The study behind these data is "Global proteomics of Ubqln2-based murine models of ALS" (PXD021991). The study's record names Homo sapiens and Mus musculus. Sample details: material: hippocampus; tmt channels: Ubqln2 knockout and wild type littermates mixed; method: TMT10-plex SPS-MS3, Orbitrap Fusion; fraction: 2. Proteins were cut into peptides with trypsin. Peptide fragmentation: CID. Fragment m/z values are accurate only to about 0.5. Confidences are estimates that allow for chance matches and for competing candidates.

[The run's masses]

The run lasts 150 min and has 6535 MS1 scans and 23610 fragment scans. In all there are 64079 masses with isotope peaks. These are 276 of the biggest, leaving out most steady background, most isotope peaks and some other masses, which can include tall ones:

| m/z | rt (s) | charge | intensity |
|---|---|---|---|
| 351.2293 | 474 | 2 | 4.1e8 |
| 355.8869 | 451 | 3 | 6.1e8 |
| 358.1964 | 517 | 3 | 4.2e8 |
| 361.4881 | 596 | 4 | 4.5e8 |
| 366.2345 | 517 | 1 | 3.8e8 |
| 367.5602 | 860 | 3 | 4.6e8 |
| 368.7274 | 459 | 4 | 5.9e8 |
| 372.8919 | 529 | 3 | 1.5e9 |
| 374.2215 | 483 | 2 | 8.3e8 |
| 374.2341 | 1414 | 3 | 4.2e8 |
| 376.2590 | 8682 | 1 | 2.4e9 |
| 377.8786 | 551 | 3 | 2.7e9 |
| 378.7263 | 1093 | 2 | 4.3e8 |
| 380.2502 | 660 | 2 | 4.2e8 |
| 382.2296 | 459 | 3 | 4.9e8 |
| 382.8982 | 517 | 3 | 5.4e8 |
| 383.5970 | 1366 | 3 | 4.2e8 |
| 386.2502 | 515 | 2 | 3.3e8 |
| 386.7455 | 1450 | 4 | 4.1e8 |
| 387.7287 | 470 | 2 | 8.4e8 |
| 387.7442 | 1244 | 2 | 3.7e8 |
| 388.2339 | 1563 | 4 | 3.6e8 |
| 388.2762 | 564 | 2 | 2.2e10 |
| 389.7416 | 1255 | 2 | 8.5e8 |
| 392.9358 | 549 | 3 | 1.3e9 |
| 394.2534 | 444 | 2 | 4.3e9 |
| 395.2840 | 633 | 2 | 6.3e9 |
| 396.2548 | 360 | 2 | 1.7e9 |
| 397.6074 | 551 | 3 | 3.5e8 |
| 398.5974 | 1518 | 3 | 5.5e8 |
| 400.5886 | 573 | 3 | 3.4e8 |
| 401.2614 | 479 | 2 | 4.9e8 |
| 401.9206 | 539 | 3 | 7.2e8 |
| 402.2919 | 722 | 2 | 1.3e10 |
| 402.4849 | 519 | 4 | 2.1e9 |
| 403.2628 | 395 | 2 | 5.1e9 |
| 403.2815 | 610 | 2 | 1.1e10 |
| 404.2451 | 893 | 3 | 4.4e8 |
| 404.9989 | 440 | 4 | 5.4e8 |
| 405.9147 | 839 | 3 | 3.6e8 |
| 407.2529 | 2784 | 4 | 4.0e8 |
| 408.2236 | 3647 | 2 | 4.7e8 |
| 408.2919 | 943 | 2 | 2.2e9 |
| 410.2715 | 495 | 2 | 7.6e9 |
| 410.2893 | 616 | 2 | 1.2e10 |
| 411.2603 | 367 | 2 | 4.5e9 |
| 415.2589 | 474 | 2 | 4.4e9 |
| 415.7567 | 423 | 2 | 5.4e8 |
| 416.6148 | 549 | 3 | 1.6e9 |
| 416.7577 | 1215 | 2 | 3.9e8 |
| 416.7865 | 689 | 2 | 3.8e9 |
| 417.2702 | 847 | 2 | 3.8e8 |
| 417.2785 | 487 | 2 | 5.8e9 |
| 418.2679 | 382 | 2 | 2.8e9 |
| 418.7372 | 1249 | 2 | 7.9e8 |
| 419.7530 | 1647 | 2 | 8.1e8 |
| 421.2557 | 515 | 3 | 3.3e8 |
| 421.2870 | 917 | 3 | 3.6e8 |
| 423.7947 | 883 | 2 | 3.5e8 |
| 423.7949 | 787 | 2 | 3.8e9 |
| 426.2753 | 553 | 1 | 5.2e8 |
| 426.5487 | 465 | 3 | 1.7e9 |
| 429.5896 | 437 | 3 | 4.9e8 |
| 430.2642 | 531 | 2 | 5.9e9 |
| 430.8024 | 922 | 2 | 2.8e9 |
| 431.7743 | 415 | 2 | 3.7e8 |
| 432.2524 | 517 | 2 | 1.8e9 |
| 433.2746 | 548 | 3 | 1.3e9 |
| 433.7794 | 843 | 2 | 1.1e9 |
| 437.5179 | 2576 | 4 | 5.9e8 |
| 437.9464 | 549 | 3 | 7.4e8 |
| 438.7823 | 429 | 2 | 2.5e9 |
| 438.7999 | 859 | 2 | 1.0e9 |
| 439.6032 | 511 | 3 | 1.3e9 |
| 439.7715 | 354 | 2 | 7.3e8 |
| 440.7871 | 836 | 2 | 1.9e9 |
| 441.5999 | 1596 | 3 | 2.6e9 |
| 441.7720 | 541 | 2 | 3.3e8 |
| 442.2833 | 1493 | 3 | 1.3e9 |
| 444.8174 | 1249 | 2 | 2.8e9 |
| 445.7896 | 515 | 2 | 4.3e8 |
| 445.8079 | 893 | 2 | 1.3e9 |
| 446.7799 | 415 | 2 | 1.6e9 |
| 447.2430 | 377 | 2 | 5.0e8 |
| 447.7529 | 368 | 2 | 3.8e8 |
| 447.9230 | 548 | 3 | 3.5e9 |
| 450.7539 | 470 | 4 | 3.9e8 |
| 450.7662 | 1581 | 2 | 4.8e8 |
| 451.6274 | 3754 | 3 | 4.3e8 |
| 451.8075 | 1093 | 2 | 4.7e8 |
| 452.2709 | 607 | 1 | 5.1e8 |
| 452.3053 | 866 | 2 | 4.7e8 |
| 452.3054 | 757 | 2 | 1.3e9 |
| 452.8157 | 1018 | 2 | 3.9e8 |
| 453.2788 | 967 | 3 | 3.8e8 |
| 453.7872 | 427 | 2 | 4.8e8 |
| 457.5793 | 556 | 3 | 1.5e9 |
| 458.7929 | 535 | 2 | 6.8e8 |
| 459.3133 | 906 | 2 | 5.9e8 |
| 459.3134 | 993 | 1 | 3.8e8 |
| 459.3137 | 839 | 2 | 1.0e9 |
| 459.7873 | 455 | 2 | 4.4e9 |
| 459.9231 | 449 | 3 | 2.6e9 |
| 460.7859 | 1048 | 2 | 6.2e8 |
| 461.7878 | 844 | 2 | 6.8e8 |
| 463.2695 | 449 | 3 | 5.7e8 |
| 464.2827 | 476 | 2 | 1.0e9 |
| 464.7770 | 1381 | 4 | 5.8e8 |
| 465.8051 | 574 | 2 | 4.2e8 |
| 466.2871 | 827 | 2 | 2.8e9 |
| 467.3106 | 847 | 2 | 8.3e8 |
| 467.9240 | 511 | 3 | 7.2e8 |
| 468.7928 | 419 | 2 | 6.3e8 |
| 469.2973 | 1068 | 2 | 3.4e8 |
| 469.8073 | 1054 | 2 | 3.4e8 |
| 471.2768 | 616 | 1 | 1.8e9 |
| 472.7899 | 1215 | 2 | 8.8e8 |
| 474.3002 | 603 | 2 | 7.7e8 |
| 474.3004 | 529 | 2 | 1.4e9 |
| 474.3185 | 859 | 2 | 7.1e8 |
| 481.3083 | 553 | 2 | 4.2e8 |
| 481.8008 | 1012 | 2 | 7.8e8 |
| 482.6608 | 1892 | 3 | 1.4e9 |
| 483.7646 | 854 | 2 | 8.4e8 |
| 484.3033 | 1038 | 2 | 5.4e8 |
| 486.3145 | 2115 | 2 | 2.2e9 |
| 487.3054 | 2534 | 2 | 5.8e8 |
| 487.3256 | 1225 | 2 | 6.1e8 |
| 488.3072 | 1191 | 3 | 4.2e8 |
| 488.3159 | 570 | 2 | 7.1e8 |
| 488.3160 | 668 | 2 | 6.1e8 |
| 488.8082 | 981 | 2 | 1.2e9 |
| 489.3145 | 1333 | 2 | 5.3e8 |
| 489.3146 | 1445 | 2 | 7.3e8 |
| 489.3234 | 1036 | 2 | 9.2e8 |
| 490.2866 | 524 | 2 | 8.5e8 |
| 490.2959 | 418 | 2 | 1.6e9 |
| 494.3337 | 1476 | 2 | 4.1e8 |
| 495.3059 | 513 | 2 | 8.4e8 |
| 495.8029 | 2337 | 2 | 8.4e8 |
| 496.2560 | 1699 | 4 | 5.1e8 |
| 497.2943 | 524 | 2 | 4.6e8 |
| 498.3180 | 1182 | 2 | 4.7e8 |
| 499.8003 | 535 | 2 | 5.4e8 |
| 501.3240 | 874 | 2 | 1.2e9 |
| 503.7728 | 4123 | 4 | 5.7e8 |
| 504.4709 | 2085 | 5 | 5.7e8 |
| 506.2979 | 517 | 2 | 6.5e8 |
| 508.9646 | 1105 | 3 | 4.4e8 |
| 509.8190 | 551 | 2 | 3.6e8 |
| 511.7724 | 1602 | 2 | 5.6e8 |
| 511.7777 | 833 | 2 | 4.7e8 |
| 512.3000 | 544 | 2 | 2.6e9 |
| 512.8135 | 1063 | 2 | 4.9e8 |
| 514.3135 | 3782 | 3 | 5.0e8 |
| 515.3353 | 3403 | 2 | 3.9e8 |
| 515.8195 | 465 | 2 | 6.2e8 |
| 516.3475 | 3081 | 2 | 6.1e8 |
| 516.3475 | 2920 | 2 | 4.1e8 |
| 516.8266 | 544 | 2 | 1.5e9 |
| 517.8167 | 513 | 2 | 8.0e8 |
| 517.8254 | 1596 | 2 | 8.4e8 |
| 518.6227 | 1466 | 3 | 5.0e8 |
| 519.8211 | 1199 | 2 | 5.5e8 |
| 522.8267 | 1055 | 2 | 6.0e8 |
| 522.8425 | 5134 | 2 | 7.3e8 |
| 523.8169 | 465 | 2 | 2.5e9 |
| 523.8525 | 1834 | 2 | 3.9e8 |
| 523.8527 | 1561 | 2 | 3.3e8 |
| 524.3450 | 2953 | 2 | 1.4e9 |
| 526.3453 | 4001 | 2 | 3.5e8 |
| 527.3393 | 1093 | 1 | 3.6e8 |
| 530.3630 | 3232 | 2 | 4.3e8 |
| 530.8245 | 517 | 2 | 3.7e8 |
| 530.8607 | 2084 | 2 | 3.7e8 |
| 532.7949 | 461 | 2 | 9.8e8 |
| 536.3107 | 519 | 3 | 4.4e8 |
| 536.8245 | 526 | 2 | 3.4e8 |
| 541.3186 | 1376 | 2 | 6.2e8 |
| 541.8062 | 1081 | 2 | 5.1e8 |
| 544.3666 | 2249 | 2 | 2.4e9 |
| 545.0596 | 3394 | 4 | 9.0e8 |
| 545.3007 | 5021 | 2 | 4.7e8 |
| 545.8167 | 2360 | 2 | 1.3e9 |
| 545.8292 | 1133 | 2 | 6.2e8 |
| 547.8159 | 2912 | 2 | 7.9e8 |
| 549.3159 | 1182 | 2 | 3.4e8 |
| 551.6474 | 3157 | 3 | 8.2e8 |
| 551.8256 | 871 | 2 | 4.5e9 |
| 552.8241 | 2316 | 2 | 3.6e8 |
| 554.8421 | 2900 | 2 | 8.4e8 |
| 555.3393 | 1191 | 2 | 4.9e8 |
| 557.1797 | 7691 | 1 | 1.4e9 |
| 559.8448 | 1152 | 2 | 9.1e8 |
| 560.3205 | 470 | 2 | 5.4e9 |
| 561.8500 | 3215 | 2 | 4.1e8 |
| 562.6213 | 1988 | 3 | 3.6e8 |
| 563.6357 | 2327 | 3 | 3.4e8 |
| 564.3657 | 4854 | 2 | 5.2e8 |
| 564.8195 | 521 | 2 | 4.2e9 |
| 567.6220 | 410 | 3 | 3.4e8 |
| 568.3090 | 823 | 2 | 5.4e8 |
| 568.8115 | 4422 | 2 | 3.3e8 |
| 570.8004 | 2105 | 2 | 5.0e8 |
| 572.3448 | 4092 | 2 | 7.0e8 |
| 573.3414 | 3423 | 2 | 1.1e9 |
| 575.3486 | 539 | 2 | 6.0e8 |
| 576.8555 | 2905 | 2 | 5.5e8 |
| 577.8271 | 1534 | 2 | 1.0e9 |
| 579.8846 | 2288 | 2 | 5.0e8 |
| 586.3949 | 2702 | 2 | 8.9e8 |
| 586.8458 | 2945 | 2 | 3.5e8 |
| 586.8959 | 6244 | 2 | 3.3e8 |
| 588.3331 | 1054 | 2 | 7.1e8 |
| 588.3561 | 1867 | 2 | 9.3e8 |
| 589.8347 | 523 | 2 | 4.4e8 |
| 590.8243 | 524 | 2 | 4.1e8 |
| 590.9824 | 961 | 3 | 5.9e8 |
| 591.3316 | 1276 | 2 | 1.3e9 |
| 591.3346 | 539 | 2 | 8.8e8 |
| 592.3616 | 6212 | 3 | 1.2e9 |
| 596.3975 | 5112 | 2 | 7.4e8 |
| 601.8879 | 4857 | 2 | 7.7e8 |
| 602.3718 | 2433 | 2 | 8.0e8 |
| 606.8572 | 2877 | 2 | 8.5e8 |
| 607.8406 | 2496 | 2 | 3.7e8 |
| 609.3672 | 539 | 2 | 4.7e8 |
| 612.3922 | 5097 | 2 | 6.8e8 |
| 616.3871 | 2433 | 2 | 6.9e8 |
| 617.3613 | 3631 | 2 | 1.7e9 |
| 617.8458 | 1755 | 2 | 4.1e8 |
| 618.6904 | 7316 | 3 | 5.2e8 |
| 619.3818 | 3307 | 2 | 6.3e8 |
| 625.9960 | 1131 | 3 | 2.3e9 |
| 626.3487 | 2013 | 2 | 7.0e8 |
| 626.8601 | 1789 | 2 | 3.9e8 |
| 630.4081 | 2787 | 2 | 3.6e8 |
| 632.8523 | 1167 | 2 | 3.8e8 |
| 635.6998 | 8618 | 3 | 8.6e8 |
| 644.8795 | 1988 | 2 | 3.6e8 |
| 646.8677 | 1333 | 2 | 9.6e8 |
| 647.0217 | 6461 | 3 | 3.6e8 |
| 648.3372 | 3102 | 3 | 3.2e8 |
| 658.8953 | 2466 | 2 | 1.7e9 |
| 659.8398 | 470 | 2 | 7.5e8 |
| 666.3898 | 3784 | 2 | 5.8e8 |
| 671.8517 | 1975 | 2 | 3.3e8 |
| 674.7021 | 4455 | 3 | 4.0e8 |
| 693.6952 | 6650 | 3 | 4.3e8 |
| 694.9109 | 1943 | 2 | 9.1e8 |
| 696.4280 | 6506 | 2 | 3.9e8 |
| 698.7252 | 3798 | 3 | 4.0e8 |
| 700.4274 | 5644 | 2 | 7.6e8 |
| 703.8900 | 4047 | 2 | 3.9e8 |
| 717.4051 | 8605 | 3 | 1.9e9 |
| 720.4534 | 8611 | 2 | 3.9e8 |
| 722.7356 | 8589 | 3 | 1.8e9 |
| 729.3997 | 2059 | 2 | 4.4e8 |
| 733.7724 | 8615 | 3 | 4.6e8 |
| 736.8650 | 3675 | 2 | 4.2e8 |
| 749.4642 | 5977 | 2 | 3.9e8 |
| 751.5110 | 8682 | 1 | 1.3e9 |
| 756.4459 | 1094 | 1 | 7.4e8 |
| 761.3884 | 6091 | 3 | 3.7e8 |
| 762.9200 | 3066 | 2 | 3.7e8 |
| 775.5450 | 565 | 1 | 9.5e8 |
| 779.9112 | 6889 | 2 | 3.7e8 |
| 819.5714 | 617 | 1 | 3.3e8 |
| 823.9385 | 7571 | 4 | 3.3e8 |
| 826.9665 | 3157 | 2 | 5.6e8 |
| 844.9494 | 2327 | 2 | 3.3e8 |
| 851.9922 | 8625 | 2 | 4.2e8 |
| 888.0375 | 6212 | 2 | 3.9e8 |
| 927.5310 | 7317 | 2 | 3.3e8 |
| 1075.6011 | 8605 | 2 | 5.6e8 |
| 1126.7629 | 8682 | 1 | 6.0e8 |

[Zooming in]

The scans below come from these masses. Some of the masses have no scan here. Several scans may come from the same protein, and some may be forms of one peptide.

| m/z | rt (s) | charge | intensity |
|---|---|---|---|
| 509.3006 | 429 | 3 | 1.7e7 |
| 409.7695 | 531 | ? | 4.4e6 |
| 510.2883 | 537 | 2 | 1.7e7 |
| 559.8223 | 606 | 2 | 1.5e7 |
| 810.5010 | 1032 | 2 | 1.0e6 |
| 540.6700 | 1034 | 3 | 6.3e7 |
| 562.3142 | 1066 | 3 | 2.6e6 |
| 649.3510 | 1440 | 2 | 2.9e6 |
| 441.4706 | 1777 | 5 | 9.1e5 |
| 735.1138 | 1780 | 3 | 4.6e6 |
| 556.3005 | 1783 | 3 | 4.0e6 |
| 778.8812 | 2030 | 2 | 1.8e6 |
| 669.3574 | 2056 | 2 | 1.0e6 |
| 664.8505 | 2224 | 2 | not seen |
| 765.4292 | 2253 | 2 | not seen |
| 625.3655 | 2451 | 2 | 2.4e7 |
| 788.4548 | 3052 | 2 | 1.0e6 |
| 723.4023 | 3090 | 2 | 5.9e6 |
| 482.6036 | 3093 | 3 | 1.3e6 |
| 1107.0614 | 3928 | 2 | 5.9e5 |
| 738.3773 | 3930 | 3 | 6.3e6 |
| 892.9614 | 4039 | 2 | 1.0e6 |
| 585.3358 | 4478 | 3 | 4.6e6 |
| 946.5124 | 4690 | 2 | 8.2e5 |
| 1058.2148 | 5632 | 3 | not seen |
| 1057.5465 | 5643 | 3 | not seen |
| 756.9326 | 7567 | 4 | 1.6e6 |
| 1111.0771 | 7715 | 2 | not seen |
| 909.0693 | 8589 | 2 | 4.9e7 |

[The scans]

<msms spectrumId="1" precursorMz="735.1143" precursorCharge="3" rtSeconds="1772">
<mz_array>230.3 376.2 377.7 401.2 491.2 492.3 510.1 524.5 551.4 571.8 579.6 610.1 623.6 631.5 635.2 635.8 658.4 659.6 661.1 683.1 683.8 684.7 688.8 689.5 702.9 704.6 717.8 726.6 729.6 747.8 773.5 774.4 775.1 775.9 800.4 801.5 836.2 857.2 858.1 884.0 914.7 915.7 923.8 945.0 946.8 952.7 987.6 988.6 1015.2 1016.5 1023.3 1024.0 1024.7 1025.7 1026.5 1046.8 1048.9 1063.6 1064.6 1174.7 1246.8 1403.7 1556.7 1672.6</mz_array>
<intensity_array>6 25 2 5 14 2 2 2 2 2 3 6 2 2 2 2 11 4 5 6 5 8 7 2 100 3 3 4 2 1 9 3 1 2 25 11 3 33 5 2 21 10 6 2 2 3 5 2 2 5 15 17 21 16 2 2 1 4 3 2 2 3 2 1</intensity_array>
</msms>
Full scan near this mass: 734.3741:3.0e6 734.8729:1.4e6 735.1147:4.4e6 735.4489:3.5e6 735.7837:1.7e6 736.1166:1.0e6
Proposed peptide: (tmt)-AK(tmt)PQYK(tmt)PPDDK(tmt)
Est. probability: 0.99
Protein: Microtubule-associated protein 6 (Map6, Q7TSJ2)
Annotation:
376.2 y1
401.2 y5++
491.2 y2
492.3 y2 M+1
579.6 y6++
658.4 b2
659.6 b2 M+1
661.1 y7++
702.9 b6++
773.5 y9++
800.4 y5
801.5 y5 M+1
857.2 b9++
914.7 b10++
1403.7 b6

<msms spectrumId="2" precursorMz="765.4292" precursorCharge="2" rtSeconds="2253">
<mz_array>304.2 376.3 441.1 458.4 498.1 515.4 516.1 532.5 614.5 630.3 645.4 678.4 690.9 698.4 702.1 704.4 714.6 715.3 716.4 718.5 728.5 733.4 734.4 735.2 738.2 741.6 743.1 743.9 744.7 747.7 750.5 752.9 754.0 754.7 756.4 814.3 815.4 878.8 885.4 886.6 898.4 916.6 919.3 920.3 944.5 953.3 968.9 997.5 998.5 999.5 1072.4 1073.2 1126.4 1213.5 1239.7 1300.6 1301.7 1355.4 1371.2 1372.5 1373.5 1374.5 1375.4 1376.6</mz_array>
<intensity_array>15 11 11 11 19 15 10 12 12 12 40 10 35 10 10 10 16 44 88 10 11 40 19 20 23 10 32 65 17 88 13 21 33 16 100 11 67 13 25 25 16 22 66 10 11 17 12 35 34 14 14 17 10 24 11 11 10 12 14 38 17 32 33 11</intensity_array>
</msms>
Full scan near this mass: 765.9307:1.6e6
Proposed peptide: (tmt)-SSQLAVTVGPGER
Est. probability: 0.99
Protein: Immunoglobulin superfamily member 8 (Igsf8, Q8R366)
Annotation:
304.2 y2
376.3 a2
441.1 y4-NH3
645.4 b4
698.4 b5-H2O
715.3 y7
716.4 b5
756.4 parent-H2O++
814.3 y8
815.4 b6
885.4 y9
898.4 b7-H2O
916.6 b7
997.5 b8-H2O
998.5 y10
999.5 y10 M+1
1072.4 b9
1126.4 y11
1213.5 y12

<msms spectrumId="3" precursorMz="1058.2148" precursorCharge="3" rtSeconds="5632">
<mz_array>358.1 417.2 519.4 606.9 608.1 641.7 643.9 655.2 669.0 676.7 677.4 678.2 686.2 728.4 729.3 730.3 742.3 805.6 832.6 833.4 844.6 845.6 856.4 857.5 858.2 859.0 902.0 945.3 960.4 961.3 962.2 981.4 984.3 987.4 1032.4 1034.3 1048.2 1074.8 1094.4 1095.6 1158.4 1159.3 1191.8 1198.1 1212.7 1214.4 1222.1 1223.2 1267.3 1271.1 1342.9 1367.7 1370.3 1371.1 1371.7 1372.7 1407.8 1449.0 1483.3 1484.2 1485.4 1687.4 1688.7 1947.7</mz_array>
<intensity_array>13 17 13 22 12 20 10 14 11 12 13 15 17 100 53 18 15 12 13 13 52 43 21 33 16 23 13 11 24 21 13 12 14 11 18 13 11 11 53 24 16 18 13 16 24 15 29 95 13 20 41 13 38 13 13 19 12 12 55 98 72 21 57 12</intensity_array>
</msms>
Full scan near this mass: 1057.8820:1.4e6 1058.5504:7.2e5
Proposed peptide: (tmt)-QPSISDQQVSALPYSDQIQQPLTNQR at M+2
Est. probability: 0.85
Protein: Dual specificity tyrosine-phosphorylation-regulated kinase 1A (Dyrk1a, A1L341)
Annotation:
358.1 b1
417.2 y3
606.9 b9++
655.2 b4
728.4 y6
729.3 y6 M+1
742.3 b5
844.6 y14++
856.4 y7
857.5 b6
984.3 y8
1094.4 b18++
1158.4 b19++
1212.7 b9
1222.1 b20++
1271.1 b21++

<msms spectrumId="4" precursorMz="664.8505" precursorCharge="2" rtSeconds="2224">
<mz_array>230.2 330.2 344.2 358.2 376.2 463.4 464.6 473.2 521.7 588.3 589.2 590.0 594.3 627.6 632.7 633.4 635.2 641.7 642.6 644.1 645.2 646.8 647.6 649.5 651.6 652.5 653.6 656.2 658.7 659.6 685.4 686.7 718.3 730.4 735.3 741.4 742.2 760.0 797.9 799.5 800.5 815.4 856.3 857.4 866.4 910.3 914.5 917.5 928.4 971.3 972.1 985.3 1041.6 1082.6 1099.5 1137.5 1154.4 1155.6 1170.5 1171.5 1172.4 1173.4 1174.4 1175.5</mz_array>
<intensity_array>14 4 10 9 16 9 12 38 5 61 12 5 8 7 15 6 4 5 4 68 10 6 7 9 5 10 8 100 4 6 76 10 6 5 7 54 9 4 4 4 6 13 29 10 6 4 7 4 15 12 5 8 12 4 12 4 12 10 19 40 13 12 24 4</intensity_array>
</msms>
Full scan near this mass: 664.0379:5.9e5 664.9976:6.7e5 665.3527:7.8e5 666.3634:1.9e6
Proposed peptide: (tmt)-QDDFMSK(tmt)
Est. probability: 0.99
Protein: Testis-expressed protein 2 (Tex2, Q6ZPJ0)
Annotation:
330.2 a1
358.2 b1
376.2 y1
463.4 y2
473.2 b2
588.3 b3
589.2 b3 M+1
594.3 y3
656.2 parent-H2O++
718.3 b4-NH3
735.3 b4
741.4 y4
742.2 y4 M+1
856.3 y5
857.4 y5 M+1
866.4 b5
971.3 y6
972.1 y6 M+1

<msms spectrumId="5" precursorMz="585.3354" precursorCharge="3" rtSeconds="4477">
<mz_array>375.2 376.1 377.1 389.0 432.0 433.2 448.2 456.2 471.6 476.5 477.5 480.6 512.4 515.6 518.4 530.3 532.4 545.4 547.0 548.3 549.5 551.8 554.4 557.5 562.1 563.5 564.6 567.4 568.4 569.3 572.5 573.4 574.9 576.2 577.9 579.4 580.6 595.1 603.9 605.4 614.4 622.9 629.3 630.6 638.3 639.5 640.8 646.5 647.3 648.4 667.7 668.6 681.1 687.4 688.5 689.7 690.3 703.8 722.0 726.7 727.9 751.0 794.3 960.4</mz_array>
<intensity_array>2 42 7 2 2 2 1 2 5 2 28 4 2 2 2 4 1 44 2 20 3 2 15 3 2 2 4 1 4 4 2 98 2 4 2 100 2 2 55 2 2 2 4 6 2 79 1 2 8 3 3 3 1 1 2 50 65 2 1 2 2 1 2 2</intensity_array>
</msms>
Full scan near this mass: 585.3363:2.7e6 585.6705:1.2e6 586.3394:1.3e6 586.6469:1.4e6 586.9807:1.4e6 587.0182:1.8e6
Proposed peptide: (tmt)-AMPTGTATFVATK(tmt)
Est. probability: 0.99
Protein: Transforming growth factor-beta receptor-associated protein 1 (Tgfbrap1, Q3UR70)
Annotation:
376.1 y1
377.1 y1 M+1
477.5 y2
530.3 y3-H2O
545.4 b9-H2O++
548.3 y3
554.4 b9++
579.4 parent-H2O+++
603.9 b10++
629.3 y4-H2O
639.5 b11++
647.3 y4
648.4 y4 M+1
690.3 b12++
794.3 y5

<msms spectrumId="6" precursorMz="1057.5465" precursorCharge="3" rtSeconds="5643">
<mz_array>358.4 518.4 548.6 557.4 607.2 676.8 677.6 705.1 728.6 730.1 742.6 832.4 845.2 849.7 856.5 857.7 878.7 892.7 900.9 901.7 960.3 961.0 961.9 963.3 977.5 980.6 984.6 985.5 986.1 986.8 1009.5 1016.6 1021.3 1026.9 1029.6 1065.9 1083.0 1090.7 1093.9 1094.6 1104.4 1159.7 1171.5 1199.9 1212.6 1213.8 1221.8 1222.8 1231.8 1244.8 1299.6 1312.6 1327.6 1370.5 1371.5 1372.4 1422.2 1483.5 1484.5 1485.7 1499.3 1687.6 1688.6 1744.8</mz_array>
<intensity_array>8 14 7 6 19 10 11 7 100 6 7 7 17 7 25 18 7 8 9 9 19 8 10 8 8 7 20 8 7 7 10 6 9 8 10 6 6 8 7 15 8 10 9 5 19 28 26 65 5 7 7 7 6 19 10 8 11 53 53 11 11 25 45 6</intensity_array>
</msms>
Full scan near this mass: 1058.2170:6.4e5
Proposed peptide: (tmt)-QPSISDQQVSALPYSDQIQQPLTNQR
Est. probability: 0.99
Protein: Dual specificity tyrosine-phosphorylation-regulated kinase 1A (Dyrk1a, A1L341)
Annotation:
358.4 b1
518.4 y4
728.6 y6
856.5 y7
900.9 y15++
984.6 y8
1029.6 y18++
1212.6 b9
1299.6 b10
1370.5 b11
1371.5 b11 M+1
1483.5 b12
1484.5 b12 M+1
1687.6 y14

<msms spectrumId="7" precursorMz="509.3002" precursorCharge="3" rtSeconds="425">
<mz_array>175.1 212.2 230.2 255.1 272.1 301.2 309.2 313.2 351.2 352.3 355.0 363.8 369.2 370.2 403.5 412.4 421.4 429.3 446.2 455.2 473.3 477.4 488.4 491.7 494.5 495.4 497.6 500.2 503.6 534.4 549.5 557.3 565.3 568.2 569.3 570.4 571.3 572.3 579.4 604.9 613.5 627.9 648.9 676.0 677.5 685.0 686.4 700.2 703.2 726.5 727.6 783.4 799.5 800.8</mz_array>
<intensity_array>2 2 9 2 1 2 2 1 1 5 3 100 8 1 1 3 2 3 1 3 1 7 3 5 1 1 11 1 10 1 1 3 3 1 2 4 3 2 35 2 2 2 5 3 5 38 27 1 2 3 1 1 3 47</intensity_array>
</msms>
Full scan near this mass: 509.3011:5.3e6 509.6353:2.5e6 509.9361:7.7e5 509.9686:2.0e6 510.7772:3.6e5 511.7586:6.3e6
Proposed peptide: (tmt)-AQQQDK(tmt)PPR
Est. probability: 0.99
Protein: Protein PRRC2A (Prrc2a, Q7TSC1)
Annotation:
175.1 y1
301.2 b1
352.3 y3-NH3
363.8 y4++
369.2 y3
370.2 y3 M+1
429.3 b2
503.6 parent-H2O+++
557.3 b3
579.4 b6++
627.9 b7++
726.5 y4
727.6 y4 M+1

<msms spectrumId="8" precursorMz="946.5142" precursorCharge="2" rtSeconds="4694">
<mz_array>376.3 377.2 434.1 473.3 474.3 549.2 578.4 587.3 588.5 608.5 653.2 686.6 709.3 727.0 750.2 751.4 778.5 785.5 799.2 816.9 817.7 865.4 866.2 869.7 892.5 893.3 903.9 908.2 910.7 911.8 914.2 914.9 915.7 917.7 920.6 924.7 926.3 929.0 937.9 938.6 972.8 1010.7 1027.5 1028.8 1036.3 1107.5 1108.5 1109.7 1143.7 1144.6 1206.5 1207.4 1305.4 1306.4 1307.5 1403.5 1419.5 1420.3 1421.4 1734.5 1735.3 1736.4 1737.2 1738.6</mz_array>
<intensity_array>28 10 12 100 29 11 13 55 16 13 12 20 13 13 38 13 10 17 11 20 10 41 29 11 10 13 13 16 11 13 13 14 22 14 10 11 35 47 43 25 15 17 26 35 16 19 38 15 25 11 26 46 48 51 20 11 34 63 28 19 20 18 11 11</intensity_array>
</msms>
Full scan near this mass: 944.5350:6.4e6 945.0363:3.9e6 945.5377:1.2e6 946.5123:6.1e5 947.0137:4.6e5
Proposed peptide: (tmt)-GFGGSDDELVVNPK(tmt)
Est. probability: 0.98
Protein: GATOR1 complex protein DEPDC5 (Depdc5, P61460)
Annotation:
376.3 y1
377.2 y1 M+1
434.1 b2
473.3 y2
474.3 y2 M+1
587.3 y3
588.5 y3 M+1
686.6 y4
750.2 b6
751.4 b6 M+1
785.5 y5
865.4 b7
866.2 b7 M+1
1027.5 y7
1107.5 b9
1206.5 b10
1305.4 b11
1419.5 b12

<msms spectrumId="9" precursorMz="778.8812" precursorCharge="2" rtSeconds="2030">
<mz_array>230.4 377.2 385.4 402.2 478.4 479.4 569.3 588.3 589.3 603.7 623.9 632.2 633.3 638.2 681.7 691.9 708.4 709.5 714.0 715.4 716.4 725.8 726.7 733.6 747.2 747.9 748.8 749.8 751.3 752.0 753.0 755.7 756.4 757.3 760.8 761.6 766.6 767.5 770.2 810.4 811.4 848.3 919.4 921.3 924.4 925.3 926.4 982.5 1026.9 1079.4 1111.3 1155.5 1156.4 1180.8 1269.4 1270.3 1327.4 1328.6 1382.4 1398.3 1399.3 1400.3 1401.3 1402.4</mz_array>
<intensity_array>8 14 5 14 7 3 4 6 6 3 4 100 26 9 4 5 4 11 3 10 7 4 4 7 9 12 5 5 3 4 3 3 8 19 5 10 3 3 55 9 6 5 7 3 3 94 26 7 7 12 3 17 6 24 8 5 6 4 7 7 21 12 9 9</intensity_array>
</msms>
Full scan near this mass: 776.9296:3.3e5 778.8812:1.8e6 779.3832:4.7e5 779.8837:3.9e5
Proposed peptide: (tmt)-FTC(cam)ATDTENIR
Est. probability: 0.99
Protein: Guanine nucleotide-binding protein G(q) subunit alpha (Gnaq, P21279) (or a close relative)
Annotation:
377.2 b1
402.2 y3
478.4 b2
632.2 y5
633.3 y5 M+1
638.2 b3
709.5 b4
747.2 y6
770.2 parent-H2O++
810.4 b5
848.3 y7
919.4 y8
925.3 b6
926.4 b6 M+1
1079.4 y9
1155.5 b8
1156.4 b8 M+1
1269.4 b9
1270.3 b9 M+1

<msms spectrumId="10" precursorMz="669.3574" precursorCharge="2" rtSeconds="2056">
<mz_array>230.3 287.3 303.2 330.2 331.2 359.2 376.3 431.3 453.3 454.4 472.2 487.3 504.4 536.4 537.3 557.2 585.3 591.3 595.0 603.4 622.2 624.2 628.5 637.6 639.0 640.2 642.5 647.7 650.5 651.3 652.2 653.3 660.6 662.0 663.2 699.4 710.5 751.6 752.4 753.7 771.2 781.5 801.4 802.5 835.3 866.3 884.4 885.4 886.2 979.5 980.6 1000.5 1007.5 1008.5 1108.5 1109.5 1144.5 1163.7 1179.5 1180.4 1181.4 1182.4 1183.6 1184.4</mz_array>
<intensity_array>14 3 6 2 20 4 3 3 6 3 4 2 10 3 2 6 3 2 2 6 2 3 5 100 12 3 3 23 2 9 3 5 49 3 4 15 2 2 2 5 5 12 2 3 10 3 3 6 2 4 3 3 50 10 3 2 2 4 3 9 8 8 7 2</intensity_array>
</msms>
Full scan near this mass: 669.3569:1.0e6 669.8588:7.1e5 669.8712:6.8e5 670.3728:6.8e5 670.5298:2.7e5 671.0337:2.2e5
Proposed peptide: (tmt)-TPEAAPGFYR
Est. probability: 0.98
Protein: Stxbp5l protein (Stxbp5l, B7ZN50)
Annotation:
303.2 a1
331.2 b1
504.4 y9++
557.2 b3
628.5 b4
660.6 parent-H2O++
699.4 b5
710.5 y6
781.5 y7
835.3 b7-H2O
1000.5 b8
1007.5 y9
1008.5 y9 M+1
1163.7 b9

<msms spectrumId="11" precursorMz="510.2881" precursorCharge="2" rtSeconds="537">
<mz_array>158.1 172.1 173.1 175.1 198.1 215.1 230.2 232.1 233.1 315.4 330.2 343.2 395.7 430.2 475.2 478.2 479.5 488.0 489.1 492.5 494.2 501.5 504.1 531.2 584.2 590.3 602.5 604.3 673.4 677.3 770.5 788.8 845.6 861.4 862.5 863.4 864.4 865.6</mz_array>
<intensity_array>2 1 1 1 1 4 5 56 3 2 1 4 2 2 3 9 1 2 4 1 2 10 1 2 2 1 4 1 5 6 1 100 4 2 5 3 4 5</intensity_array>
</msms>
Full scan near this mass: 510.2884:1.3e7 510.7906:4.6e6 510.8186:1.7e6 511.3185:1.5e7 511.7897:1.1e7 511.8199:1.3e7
Proposed peptide: (tmt)-LSTAADGR
Est. probability: 0.99
Protein: Tau-tubulin kinase 1 (Ttbk1, Q6PCN3)
Annotation:
158.1 y1-NH3
215.1 y2-NH3
232.1 y2
343.2 b1
489.1 y5
501.5 parent-H2O++
602.5 b4
673.4 b5
677.3 y7
788.8 b6
845.6 b7

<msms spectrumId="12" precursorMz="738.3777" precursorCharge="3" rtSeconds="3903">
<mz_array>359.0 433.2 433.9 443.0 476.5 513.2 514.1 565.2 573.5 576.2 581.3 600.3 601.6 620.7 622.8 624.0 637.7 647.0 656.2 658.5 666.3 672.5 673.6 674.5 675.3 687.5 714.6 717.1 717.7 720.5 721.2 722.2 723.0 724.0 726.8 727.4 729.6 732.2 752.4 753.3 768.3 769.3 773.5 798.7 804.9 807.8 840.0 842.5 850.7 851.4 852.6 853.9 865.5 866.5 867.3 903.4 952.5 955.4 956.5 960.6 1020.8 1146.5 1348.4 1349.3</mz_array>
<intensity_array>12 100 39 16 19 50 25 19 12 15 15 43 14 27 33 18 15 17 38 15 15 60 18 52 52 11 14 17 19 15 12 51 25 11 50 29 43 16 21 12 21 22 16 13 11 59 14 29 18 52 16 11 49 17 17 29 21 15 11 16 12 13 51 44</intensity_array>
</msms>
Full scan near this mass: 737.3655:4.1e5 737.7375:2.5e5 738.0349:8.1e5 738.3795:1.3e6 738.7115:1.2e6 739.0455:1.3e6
Proposed peptide: (tmt)-NSAGGTSVGWDSPPASPLQR
Est. probability: 0.99
Protein: Alpha-1-syntrophin (Snta1, Q61234)
Annotation:
433.2 y8++
513.2 y4
600.3 y5
656.2 y12++
674.5 b12++
768.3 y7
807.8 b15++
865.5 y8
866.5 y8 M+1
903.4 b8
952.5 y9
960.6 b9
1146.5 b10

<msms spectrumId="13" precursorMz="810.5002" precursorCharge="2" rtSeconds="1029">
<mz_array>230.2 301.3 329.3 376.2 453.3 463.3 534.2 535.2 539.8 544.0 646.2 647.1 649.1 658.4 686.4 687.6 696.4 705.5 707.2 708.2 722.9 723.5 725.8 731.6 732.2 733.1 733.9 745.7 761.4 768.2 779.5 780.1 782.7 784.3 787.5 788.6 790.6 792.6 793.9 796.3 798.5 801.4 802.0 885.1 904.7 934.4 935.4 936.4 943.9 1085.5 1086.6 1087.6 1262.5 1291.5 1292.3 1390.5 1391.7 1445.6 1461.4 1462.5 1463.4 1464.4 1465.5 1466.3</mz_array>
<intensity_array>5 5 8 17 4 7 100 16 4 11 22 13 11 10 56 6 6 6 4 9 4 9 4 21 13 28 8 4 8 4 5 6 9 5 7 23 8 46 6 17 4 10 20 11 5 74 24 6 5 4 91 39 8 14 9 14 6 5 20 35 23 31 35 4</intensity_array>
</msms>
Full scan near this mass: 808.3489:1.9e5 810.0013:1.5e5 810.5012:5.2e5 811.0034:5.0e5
Proposed peptide: (tmt)-VK(tmt)PTSDASK(tmt)
Est. probability: 0.99
Protein: Microtubule-associated protein 6 (Map6, Q7TSJ2)
Annotation:
301.3 a1
329.3 b1
376.2 y1
463.3 y2
534.2 y3
535.2 y3 M+1
544.0 b6++
646.2 y8++
658.4 a2
686.4 b2
687.6 b2 M+1
801.4 parent-H2O++
934.4 y7
935.4 y7 M+1
1086.6 b6
1087.6 b6 M+1

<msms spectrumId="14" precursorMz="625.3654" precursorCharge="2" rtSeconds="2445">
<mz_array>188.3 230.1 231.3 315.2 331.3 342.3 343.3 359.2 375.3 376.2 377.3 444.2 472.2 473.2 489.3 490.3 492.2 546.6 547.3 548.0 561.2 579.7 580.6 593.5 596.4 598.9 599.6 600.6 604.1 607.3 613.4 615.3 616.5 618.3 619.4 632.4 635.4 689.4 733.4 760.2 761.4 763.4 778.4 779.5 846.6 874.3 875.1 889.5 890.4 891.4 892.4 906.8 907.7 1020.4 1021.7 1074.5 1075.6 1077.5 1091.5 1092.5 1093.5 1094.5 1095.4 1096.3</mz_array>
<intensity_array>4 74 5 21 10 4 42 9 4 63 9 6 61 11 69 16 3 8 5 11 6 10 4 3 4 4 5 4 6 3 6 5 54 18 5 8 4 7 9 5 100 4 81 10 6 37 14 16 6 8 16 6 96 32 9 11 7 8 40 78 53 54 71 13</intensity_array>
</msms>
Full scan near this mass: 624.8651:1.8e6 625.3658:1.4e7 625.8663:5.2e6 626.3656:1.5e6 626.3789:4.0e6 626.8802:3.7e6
Proposed peptide: (tmt)-EMAAELK(tmt)
Est. probability: 0.50
Lower-ranked matches: (tmt)-EMAAEIK(tmt) (confidence 0.50)
Protein: Ferroptosis suppressor protein 1 (Aifm2, Q8BUE4) (or a close relative)
Annotation for the first candidate:
331.3 a1
359.2 b1
376.2 y1
377.3 y1 M+1
472.2 b2-H2O
473.2 b2-H2O M+1
489.3 y2
561.2 b3
616.5 parent-H2O++
618.3 y3
619.4 y3 M+1
632.4 b4
689.4 y4
733.4 a5
761.4 b5
874.3 b6
875.1 b6 M+1
891.4 y6

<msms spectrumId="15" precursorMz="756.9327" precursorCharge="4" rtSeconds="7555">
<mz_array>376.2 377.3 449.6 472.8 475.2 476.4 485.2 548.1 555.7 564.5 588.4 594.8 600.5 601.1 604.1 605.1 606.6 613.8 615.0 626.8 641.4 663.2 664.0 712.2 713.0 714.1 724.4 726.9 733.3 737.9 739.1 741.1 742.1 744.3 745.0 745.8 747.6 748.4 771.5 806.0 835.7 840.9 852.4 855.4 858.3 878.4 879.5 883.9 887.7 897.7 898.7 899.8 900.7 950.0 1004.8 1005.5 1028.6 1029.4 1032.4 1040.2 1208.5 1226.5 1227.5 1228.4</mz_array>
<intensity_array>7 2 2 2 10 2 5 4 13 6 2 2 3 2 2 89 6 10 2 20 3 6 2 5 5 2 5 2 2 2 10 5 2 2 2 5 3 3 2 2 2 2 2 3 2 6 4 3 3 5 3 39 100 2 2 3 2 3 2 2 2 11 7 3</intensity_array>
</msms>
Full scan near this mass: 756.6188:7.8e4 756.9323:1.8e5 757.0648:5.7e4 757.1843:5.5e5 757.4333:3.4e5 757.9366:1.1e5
Proposed peptide: (tmt)-GAAAAAAGQAGTVPPGAPGAPPLPGMAIVK(tmt)
Est. probability: 0.90
Protein: Transcription intermediary factor 1-beta (Trim28, Q62318)
Annotation:
376.2 y1
377.3 y1 M+1
475.2 y2
476.4 y2 M+1
588.4 y3
613.8 b13++
626.8 y10++
641.4 y4-H2O
739.1 y13++ or b16++
899.8 y17++
1028.6 y20++
1208.5 b13-H2O
1226.5 b13
1227.5 b13 M+1

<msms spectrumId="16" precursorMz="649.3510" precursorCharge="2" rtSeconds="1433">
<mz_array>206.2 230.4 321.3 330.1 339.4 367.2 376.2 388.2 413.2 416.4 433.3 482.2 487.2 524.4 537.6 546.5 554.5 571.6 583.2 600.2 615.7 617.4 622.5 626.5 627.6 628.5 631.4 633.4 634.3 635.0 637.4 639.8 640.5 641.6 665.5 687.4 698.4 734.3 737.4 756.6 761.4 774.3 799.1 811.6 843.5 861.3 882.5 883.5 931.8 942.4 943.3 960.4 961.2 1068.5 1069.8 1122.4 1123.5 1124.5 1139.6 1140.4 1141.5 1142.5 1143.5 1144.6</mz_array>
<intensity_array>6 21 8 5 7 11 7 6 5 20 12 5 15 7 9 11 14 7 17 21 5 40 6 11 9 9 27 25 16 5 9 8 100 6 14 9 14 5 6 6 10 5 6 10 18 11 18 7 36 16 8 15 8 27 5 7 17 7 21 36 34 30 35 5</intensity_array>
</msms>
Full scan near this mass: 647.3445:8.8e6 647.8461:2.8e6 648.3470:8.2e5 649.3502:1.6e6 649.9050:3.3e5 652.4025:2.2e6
Proposed peptide: (tmt)-GEALSSSVYR
Est. probability: 0.99
Protein: Zinc finger CCHC domain-containing protein 24 (Zcchc24, B2RVL6)
Annotation:
388.2 a2
416.4 b2
487.2 b3
524.4 y4
600.2 b4
640.5 parent-H2O++
687.4 b5
698.4 y6
774.3 b6
843.5 b7-H2O
861.3 b7
882.5 y8
883.5 y8 M+1
942.4 b8-H2O
943.3 b8-H2O M+1
960.4 b8
961.2 b8 M+1
1123.5 b9
1124.5 b9 M+1

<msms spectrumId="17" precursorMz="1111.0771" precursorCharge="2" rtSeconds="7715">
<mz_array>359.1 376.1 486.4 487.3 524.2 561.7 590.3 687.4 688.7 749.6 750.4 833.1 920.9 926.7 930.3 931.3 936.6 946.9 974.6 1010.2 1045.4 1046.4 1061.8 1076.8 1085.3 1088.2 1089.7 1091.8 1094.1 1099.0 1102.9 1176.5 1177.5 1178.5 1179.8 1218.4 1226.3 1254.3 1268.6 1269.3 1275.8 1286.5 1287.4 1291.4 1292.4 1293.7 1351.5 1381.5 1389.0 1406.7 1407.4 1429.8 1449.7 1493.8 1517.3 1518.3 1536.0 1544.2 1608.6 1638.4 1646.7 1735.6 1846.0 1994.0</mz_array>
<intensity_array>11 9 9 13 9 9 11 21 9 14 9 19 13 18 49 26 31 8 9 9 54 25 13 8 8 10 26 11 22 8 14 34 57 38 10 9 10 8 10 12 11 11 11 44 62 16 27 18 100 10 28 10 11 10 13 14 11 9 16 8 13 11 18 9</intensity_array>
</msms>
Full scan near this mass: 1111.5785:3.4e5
Proposed peptide: (tmt)-EQTVQDDLQWYQALVR
Est. probability: 0.99
Protein: Metabotropic glycine receptor (Gpr158, Q8C419)
Annotation:
359.1 b1
487.3 b2
687.4 b4
749.6 y6
930.3 b6
931.3 b6 M+1
1045.4 b7
1046.4 b7 M+1
1176.5 y9
1268.6 b9-H2O
1286.5 b9
1287.4 b9 M+1
1291.4 y10
1406.7 y11

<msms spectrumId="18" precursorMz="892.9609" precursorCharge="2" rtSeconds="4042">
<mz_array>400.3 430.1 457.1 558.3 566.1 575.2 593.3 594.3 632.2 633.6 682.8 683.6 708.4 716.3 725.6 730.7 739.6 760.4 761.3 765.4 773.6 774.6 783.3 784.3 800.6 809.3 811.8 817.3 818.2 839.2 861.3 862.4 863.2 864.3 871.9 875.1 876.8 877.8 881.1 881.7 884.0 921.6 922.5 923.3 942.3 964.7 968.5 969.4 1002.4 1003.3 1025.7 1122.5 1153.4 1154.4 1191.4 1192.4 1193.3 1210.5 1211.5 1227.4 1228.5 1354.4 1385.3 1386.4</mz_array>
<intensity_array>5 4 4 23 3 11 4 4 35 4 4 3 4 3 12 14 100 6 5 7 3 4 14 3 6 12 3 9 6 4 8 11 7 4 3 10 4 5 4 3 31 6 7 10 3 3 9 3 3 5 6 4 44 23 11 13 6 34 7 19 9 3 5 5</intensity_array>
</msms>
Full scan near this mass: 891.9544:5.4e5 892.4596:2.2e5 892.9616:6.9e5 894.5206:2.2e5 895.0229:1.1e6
Proposed peptide: (tmt)-AVGTPGANAGGAGPGISAM
Est. probability: 0.90
Protein: Protein PRRC2A (Prrc2a, Q7TSC1)
Annotation:
400.3 b2
558.3 b4
575.2 y6
632.2 y7
760.4 y9
765.4 b7-H2O
783.3 b7
784.3 b7 M+1
817.3 y10
818.2 y10 M+1
884.0 parent-H2O++
968.5 b9
969.4 b9 M+1
1002.4 y12
1153.4 b12
1154.4 b12 M+1
1192.4 b13-H2O
1193.3 b13-H2O M+1
1210.5 b13
1211.5 b13 M+1
1227.4 y15
1228.5 y15 M+1

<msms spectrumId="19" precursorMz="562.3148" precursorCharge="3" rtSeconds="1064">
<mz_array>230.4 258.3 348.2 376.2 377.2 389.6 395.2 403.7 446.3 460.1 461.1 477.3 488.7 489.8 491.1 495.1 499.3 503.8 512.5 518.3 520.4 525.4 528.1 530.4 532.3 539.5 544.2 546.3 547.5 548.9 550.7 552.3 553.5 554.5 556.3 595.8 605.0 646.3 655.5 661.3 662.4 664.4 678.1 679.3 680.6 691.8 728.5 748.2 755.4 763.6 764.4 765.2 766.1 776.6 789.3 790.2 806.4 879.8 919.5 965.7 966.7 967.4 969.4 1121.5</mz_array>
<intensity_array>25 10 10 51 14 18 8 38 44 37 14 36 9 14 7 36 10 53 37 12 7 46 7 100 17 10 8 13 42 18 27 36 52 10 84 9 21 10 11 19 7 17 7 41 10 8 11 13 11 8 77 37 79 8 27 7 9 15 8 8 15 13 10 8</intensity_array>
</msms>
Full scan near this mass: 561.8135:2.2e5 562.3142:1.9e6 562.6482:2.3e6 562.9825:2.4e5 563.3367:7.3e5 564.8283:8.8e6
Proposed peptide: (tmt)-REYQLSDSTK(tmt)
Est. probability: 0.99
Protein: Guanine nucleotide-binding protein G(q) subunit alpha (Gnaq, P21279)
Annotation:
258.3 b2++
376.2 y1
377.2 y1 M+1
403.7 b4++
460.1 b5++
477.3 y2
503.8 b6++
546.3 y3-H2O
552.3 b7-H2O++
556.3 parent-H2O+++
595.8 b8-H2O++
605.0 b8++
646.3 b9-H2O++
655.5 b9++
661.3 b3-NH3 or y4-H2O
678.1 b3
679.3 y4
789.3 b4-NH3
790.2 b4-NH3 M+1
806.4 b4
919.5 b5
1121.5 b7

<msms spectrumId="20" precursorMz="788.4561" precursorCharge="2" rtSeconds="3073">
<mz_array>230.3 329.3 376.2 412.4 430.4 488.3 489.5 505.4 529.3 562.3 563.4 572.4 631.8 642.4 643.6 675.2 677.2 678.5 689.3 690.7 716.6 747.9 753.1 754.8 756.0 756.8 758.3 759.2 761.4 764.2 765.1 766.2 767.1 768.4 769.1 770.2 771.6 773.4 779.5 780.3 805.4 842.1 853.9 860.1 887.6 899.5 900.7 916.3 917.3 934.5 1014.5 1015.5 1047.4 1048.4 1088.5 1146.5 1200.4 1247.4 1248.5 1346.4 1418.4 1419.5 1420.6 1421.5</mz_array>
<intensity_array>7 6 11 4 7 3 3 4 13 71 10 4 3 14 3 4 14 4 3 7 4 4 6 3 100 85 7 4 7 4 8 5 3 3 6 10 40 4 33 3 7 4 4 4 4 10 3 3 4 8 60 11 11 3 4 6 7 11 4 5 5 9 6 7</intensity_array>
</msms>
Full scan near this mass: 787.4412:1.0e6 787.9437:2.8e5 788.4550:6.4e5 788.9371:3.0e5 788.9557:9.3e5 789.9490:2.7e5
Proposed peptide: (tmt)-VTVLEQN(deam)GEK(tmt)
Est. probability: 0.99
Protein: Charged multivesicular body protein 7 (Chmp7, Q8R1T1)
Annotation:
329.3 b1
376.2 y1
430.4 b2
488.3 y2-NH3
505.4 y2
529.3 b3
562.3 y3
563.4 y3 M+1
642.4 b4
677.2 y4
771.6 b5
779.5 parent-H2O++
805.4 y5
899.5 b6
900.7 b6 M+1
934.5 y6
1014.5 b7
1015.5 b7 M+1
1047.4 y7
1048.4 y7 M+1
1146.5 y8

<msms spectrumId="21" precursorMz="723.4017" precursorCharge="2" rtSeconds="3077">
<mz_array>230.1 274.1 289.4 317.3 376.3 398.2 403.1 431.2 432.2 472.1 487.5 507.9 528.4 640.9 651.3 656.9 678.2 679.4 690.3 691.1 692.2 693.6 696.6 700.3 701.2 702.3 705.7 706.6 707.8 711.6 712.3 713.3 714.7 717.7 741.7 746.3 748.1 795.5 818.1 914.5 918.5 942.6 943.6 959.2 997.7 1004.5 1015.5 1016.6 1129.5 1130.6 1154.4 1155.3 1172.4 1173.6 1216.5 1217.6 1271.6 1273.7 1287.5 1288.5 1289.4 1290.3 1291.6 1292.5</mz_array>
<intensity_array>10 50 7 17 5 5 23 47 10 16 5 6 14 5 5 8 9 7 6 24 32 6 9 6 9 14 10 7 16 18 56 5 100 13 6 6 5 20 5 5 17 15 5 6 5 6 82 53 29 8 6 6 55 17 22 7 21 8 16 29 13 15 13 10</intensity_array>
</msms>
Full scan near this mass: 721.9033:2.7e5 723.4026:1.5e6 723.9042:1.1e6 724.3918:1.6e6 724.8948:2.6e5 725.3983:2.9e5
Proposed peptide: (tmt)-SNPPVAFTEVR
Est. probability: 0.99
Protein: Protein phosphatase 1 regulatory subunit 3F (Ppp1r3f, Q9JIG4)
Annotation:
274.1 y2
317.3 b1
403.1 y3 or a2
431.2 b2
432.2 b2 M+1
528.4 b3
651.3 y5
714.7 parent-H2O++
795.5 b6
914.5 a7
918.5 y8
942.6 b7
943.6 b7 M+1
997.7 y9-H2O
1015.5 y9
1016.6 y9 M+1
1129.5 y10
1130.6 y10 M+1
1154.4 b9-H2O
1155.3 b9-H2O M+1
1172.4 b9
1173.6 b9 M+1
1271.6 b10

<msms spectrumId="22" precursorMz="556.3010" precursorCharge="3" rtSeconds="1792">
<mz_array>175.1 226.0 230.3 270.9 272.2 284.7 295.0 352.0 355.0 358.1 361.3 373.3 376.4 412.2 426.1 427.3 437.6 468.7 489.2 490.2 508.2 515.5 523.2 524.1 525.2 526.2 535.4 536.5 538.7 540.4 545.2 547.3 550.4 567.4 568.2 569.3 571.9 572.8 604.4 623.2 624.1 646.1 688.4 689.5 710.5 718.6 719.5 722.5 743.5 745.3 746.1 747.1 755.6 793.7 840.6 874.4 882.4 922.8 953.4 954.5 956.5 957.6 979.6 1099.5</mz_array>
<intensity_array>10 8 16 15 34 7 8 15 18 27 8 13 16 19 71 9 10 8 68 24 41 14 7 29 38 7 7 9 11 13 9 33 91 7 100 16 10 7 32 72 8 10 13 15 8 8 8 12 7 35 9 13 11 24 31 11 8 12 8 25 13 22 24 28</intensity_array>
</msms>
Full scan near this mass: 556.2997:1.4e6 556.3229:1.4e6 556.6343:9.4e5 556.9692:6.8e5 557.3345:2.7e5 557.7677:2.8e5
Proposed peptide: (tmt)-QPLPGAEGYVGGHR
Est. probability: 0.99
Protein: Testis-expressed protein 2 (Tex2, Q6ZPJ0)
Annotation:
175.1 y1
284.7 b3++
295.0 y2-NH3
358.1 b1
373.3 y7++
426.1 y4
437.6 y8++ or y13+++
508.2 y5-NH3
525.2 y5
526.2 y5 M+1
540.4 a3
568.2 b3
569.3 b3 M+1
571.9 b9++
688.4 y6
722.5 b5
745.3 y7
746.1 y7 M+1
747.1 b13++
874.4 y8
979.6 b8
1099.5 y11

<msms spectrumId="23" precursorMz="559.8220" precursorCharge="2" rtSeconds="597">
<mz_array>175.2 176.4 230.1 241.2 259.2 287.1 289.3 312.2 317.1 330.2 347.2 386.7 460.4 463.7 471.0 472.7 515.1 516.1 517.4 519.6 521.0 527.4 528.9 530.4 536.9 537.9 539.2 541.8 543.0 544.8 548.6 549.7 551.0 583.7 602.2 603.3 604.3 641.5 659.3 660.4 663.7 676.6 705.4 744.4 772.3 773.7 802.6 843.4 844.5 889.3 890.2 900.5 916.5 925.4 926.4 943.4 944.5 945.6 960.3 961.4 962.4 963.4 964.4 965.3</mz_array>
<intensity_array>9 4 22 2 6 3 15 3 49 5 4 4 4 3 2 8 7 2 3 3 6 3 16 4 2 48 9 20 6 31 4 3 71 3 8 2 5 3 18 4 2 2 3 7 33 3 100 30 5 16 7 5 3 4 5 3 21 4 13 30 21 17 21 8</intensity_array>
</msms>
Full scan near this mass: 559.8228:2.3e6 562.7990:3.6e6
Proposed peptide: (tmt)-SPTSGLATR
Est. probability: 0.99
Protein: Stxbp5l protein (Stxbp5l, B7ZN50)
Annotation:
175.2 y1
289.3 a1
317.1 b1
347.2 y3
515.1 b3
516.1 b3 M+1
551.0 parent-H2O++
602.2 b4
603.3 b4 M+1
604.3 y6
659.3 b5
660.4 b5 M+1
705.4 y7
744.4 a6
772.3 b6
802.6 y8
843.4 b7
844.5 b7 M+1
926.4 b8-H2O
944.5 b8
945.6 b8 M+1

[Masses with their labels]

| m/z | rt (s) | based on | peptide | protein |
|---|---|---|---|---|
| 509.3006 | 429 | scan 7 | (tmt)-AQQQDK(tmt)PPR | Prrc2a |
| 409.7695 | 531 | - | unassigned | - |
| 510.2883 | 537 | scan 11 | (tmt)-LSTAADGR | Ttbk1 |
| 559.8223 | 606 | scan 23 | (tmt)-SPTSGLATR | Stxbp5l |
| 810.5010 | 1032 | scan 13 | (tmt)-VK(tmt)PTSDASK(tmt) | Map6 |
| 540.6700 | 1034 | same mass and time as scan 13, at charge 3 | (tmt)-VK(tmt)PTSDASK(tmt) | Map6 |
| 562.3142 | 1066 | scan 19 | (tmt)-REYQLSDSTK(tmt) | Gnaq |
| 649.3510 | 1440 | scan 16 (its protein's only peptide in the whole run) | (tmt)-GEALSSSVYR | Zcchc24 (rests on one peptide) |
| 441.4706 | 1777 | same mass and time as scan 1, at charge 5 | (tmt)-AK(tmt)PQYK(tmt)PPDDK(tmt) | Map6 |
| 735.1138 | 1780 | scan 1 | (tmt)-AK(tmt)PQYK(tmt)PPDDK(tmt) | Map6 |
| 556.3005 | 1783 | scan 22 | (tmt)-QPLPGAEGYVGGHR | Tex2 |
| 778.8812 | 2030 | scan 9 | (tmt)-FTC(cam)ATDTENIR | Gnaq (or a close relative) |
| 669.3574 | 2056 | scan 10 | (tmt)-TPEAAPGFYR | Stxbp5l |
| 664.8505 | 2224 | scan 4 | (tmt)-QDDFMSK(tmt) | Tex2 |
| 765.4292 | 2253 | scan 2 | (tmt)-SSQLAVTVGPGER | Igsf8 |
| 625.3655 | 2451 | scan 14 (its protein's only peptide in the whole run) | (tmt)-EMAAELK(tmt) (I or L uncertain) | Aifm2 (or a close relative) (rests on one peptide) |
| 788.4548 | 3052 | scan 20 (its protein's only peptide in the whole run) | (tmt)-VTVLEQN(deam)GEK(tmt) | Chmp7 (rests on one peptide) |
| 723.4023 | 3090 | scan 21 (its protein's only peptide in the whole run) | (tmt)-SNPPVAFTEVR | Ppp1r3f (rests on one peptide) |
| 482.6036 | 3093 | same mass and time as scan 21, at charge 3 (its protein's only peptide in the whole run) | (tmt)-SNPPVAFTEVR | Ppp1r3f (rests on one peptide) |
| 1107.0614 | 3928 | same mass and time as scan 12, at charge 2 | (tmt)-NSAGGTSVGWDSPPASPLQR | Snta1 |
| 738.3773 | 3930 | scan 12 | (tmt)-NSAGGTSVGWDSPPASPLQR | Snta1 |
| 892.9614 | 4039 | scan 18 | (tmt)-AVGTPGANAGGAGPGISAM | Prrc2a |
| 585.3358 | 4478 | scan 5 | (tmt)-AMPTGTATFVATK(tmt) | Tgfbrap1 |
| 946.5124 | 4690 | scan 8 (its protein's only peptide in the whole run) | (tmt)-GFGGSDDELVVNPK(tmt) | Depdc5 (rests on one peptide) |
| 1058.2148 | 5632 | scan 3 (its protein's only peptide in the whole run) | (tmt)-QPSISDQQVSALPYSDQIQQPLTNQR at M+2 | Dyrk1a (rests on one peptide) |
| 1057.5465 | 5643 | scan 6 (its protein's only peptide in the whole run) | (tmt)-QPSISDQQVSALPYSDQIQQPLTNQR | Dyrk1a (rests on one peptide) |
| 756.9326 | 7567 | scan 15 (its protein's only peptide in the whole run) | (tmt)-GAAAAAAGQAGTVPPGAPGAPPLPGMAIVK(tmt) | Trim28 (rests on one peptide) |
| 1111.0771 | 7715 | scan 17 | (tmt)-EQTVQDDLQWYQALVR | Gpr158 |
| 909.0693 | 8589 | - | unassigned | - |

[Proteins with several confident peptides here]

- Scans 1 and 13: 2 peptides of Microtubule-associated protein 6 (Map6, Q7TSJ2). These scans cover residues 448-458 and 571-579 of its 906 residues.
- Scans 4 and 22: 2 peptides of Testis-expressed protein 2 (Tex2, Q6ZPJ0). These scans cover residues 640-646 and 971-984 of its 1128 residues.
- Scans 7 and 18: 2 peptides of Protein PRRC2A (Prrc2a, Q7TSC1). These scans cover residues 1243-1251 and 1346-1364 of its 2158 residues.
- Scans 9 and 19: 2 peptides of Guanine nucleotide-binding protein G(q) subunit alpha (Gnaq, P21279). These scans cover residues 149-158 and 328-338 of its 359 residues. 1 of the peptides could also come from a close relative.
- Scans 10 and 23: 2 peptides of Stxbp5l protein (Stxbp5l, B7ZN50). These scans cover residues 721-739 of its 1032 residues.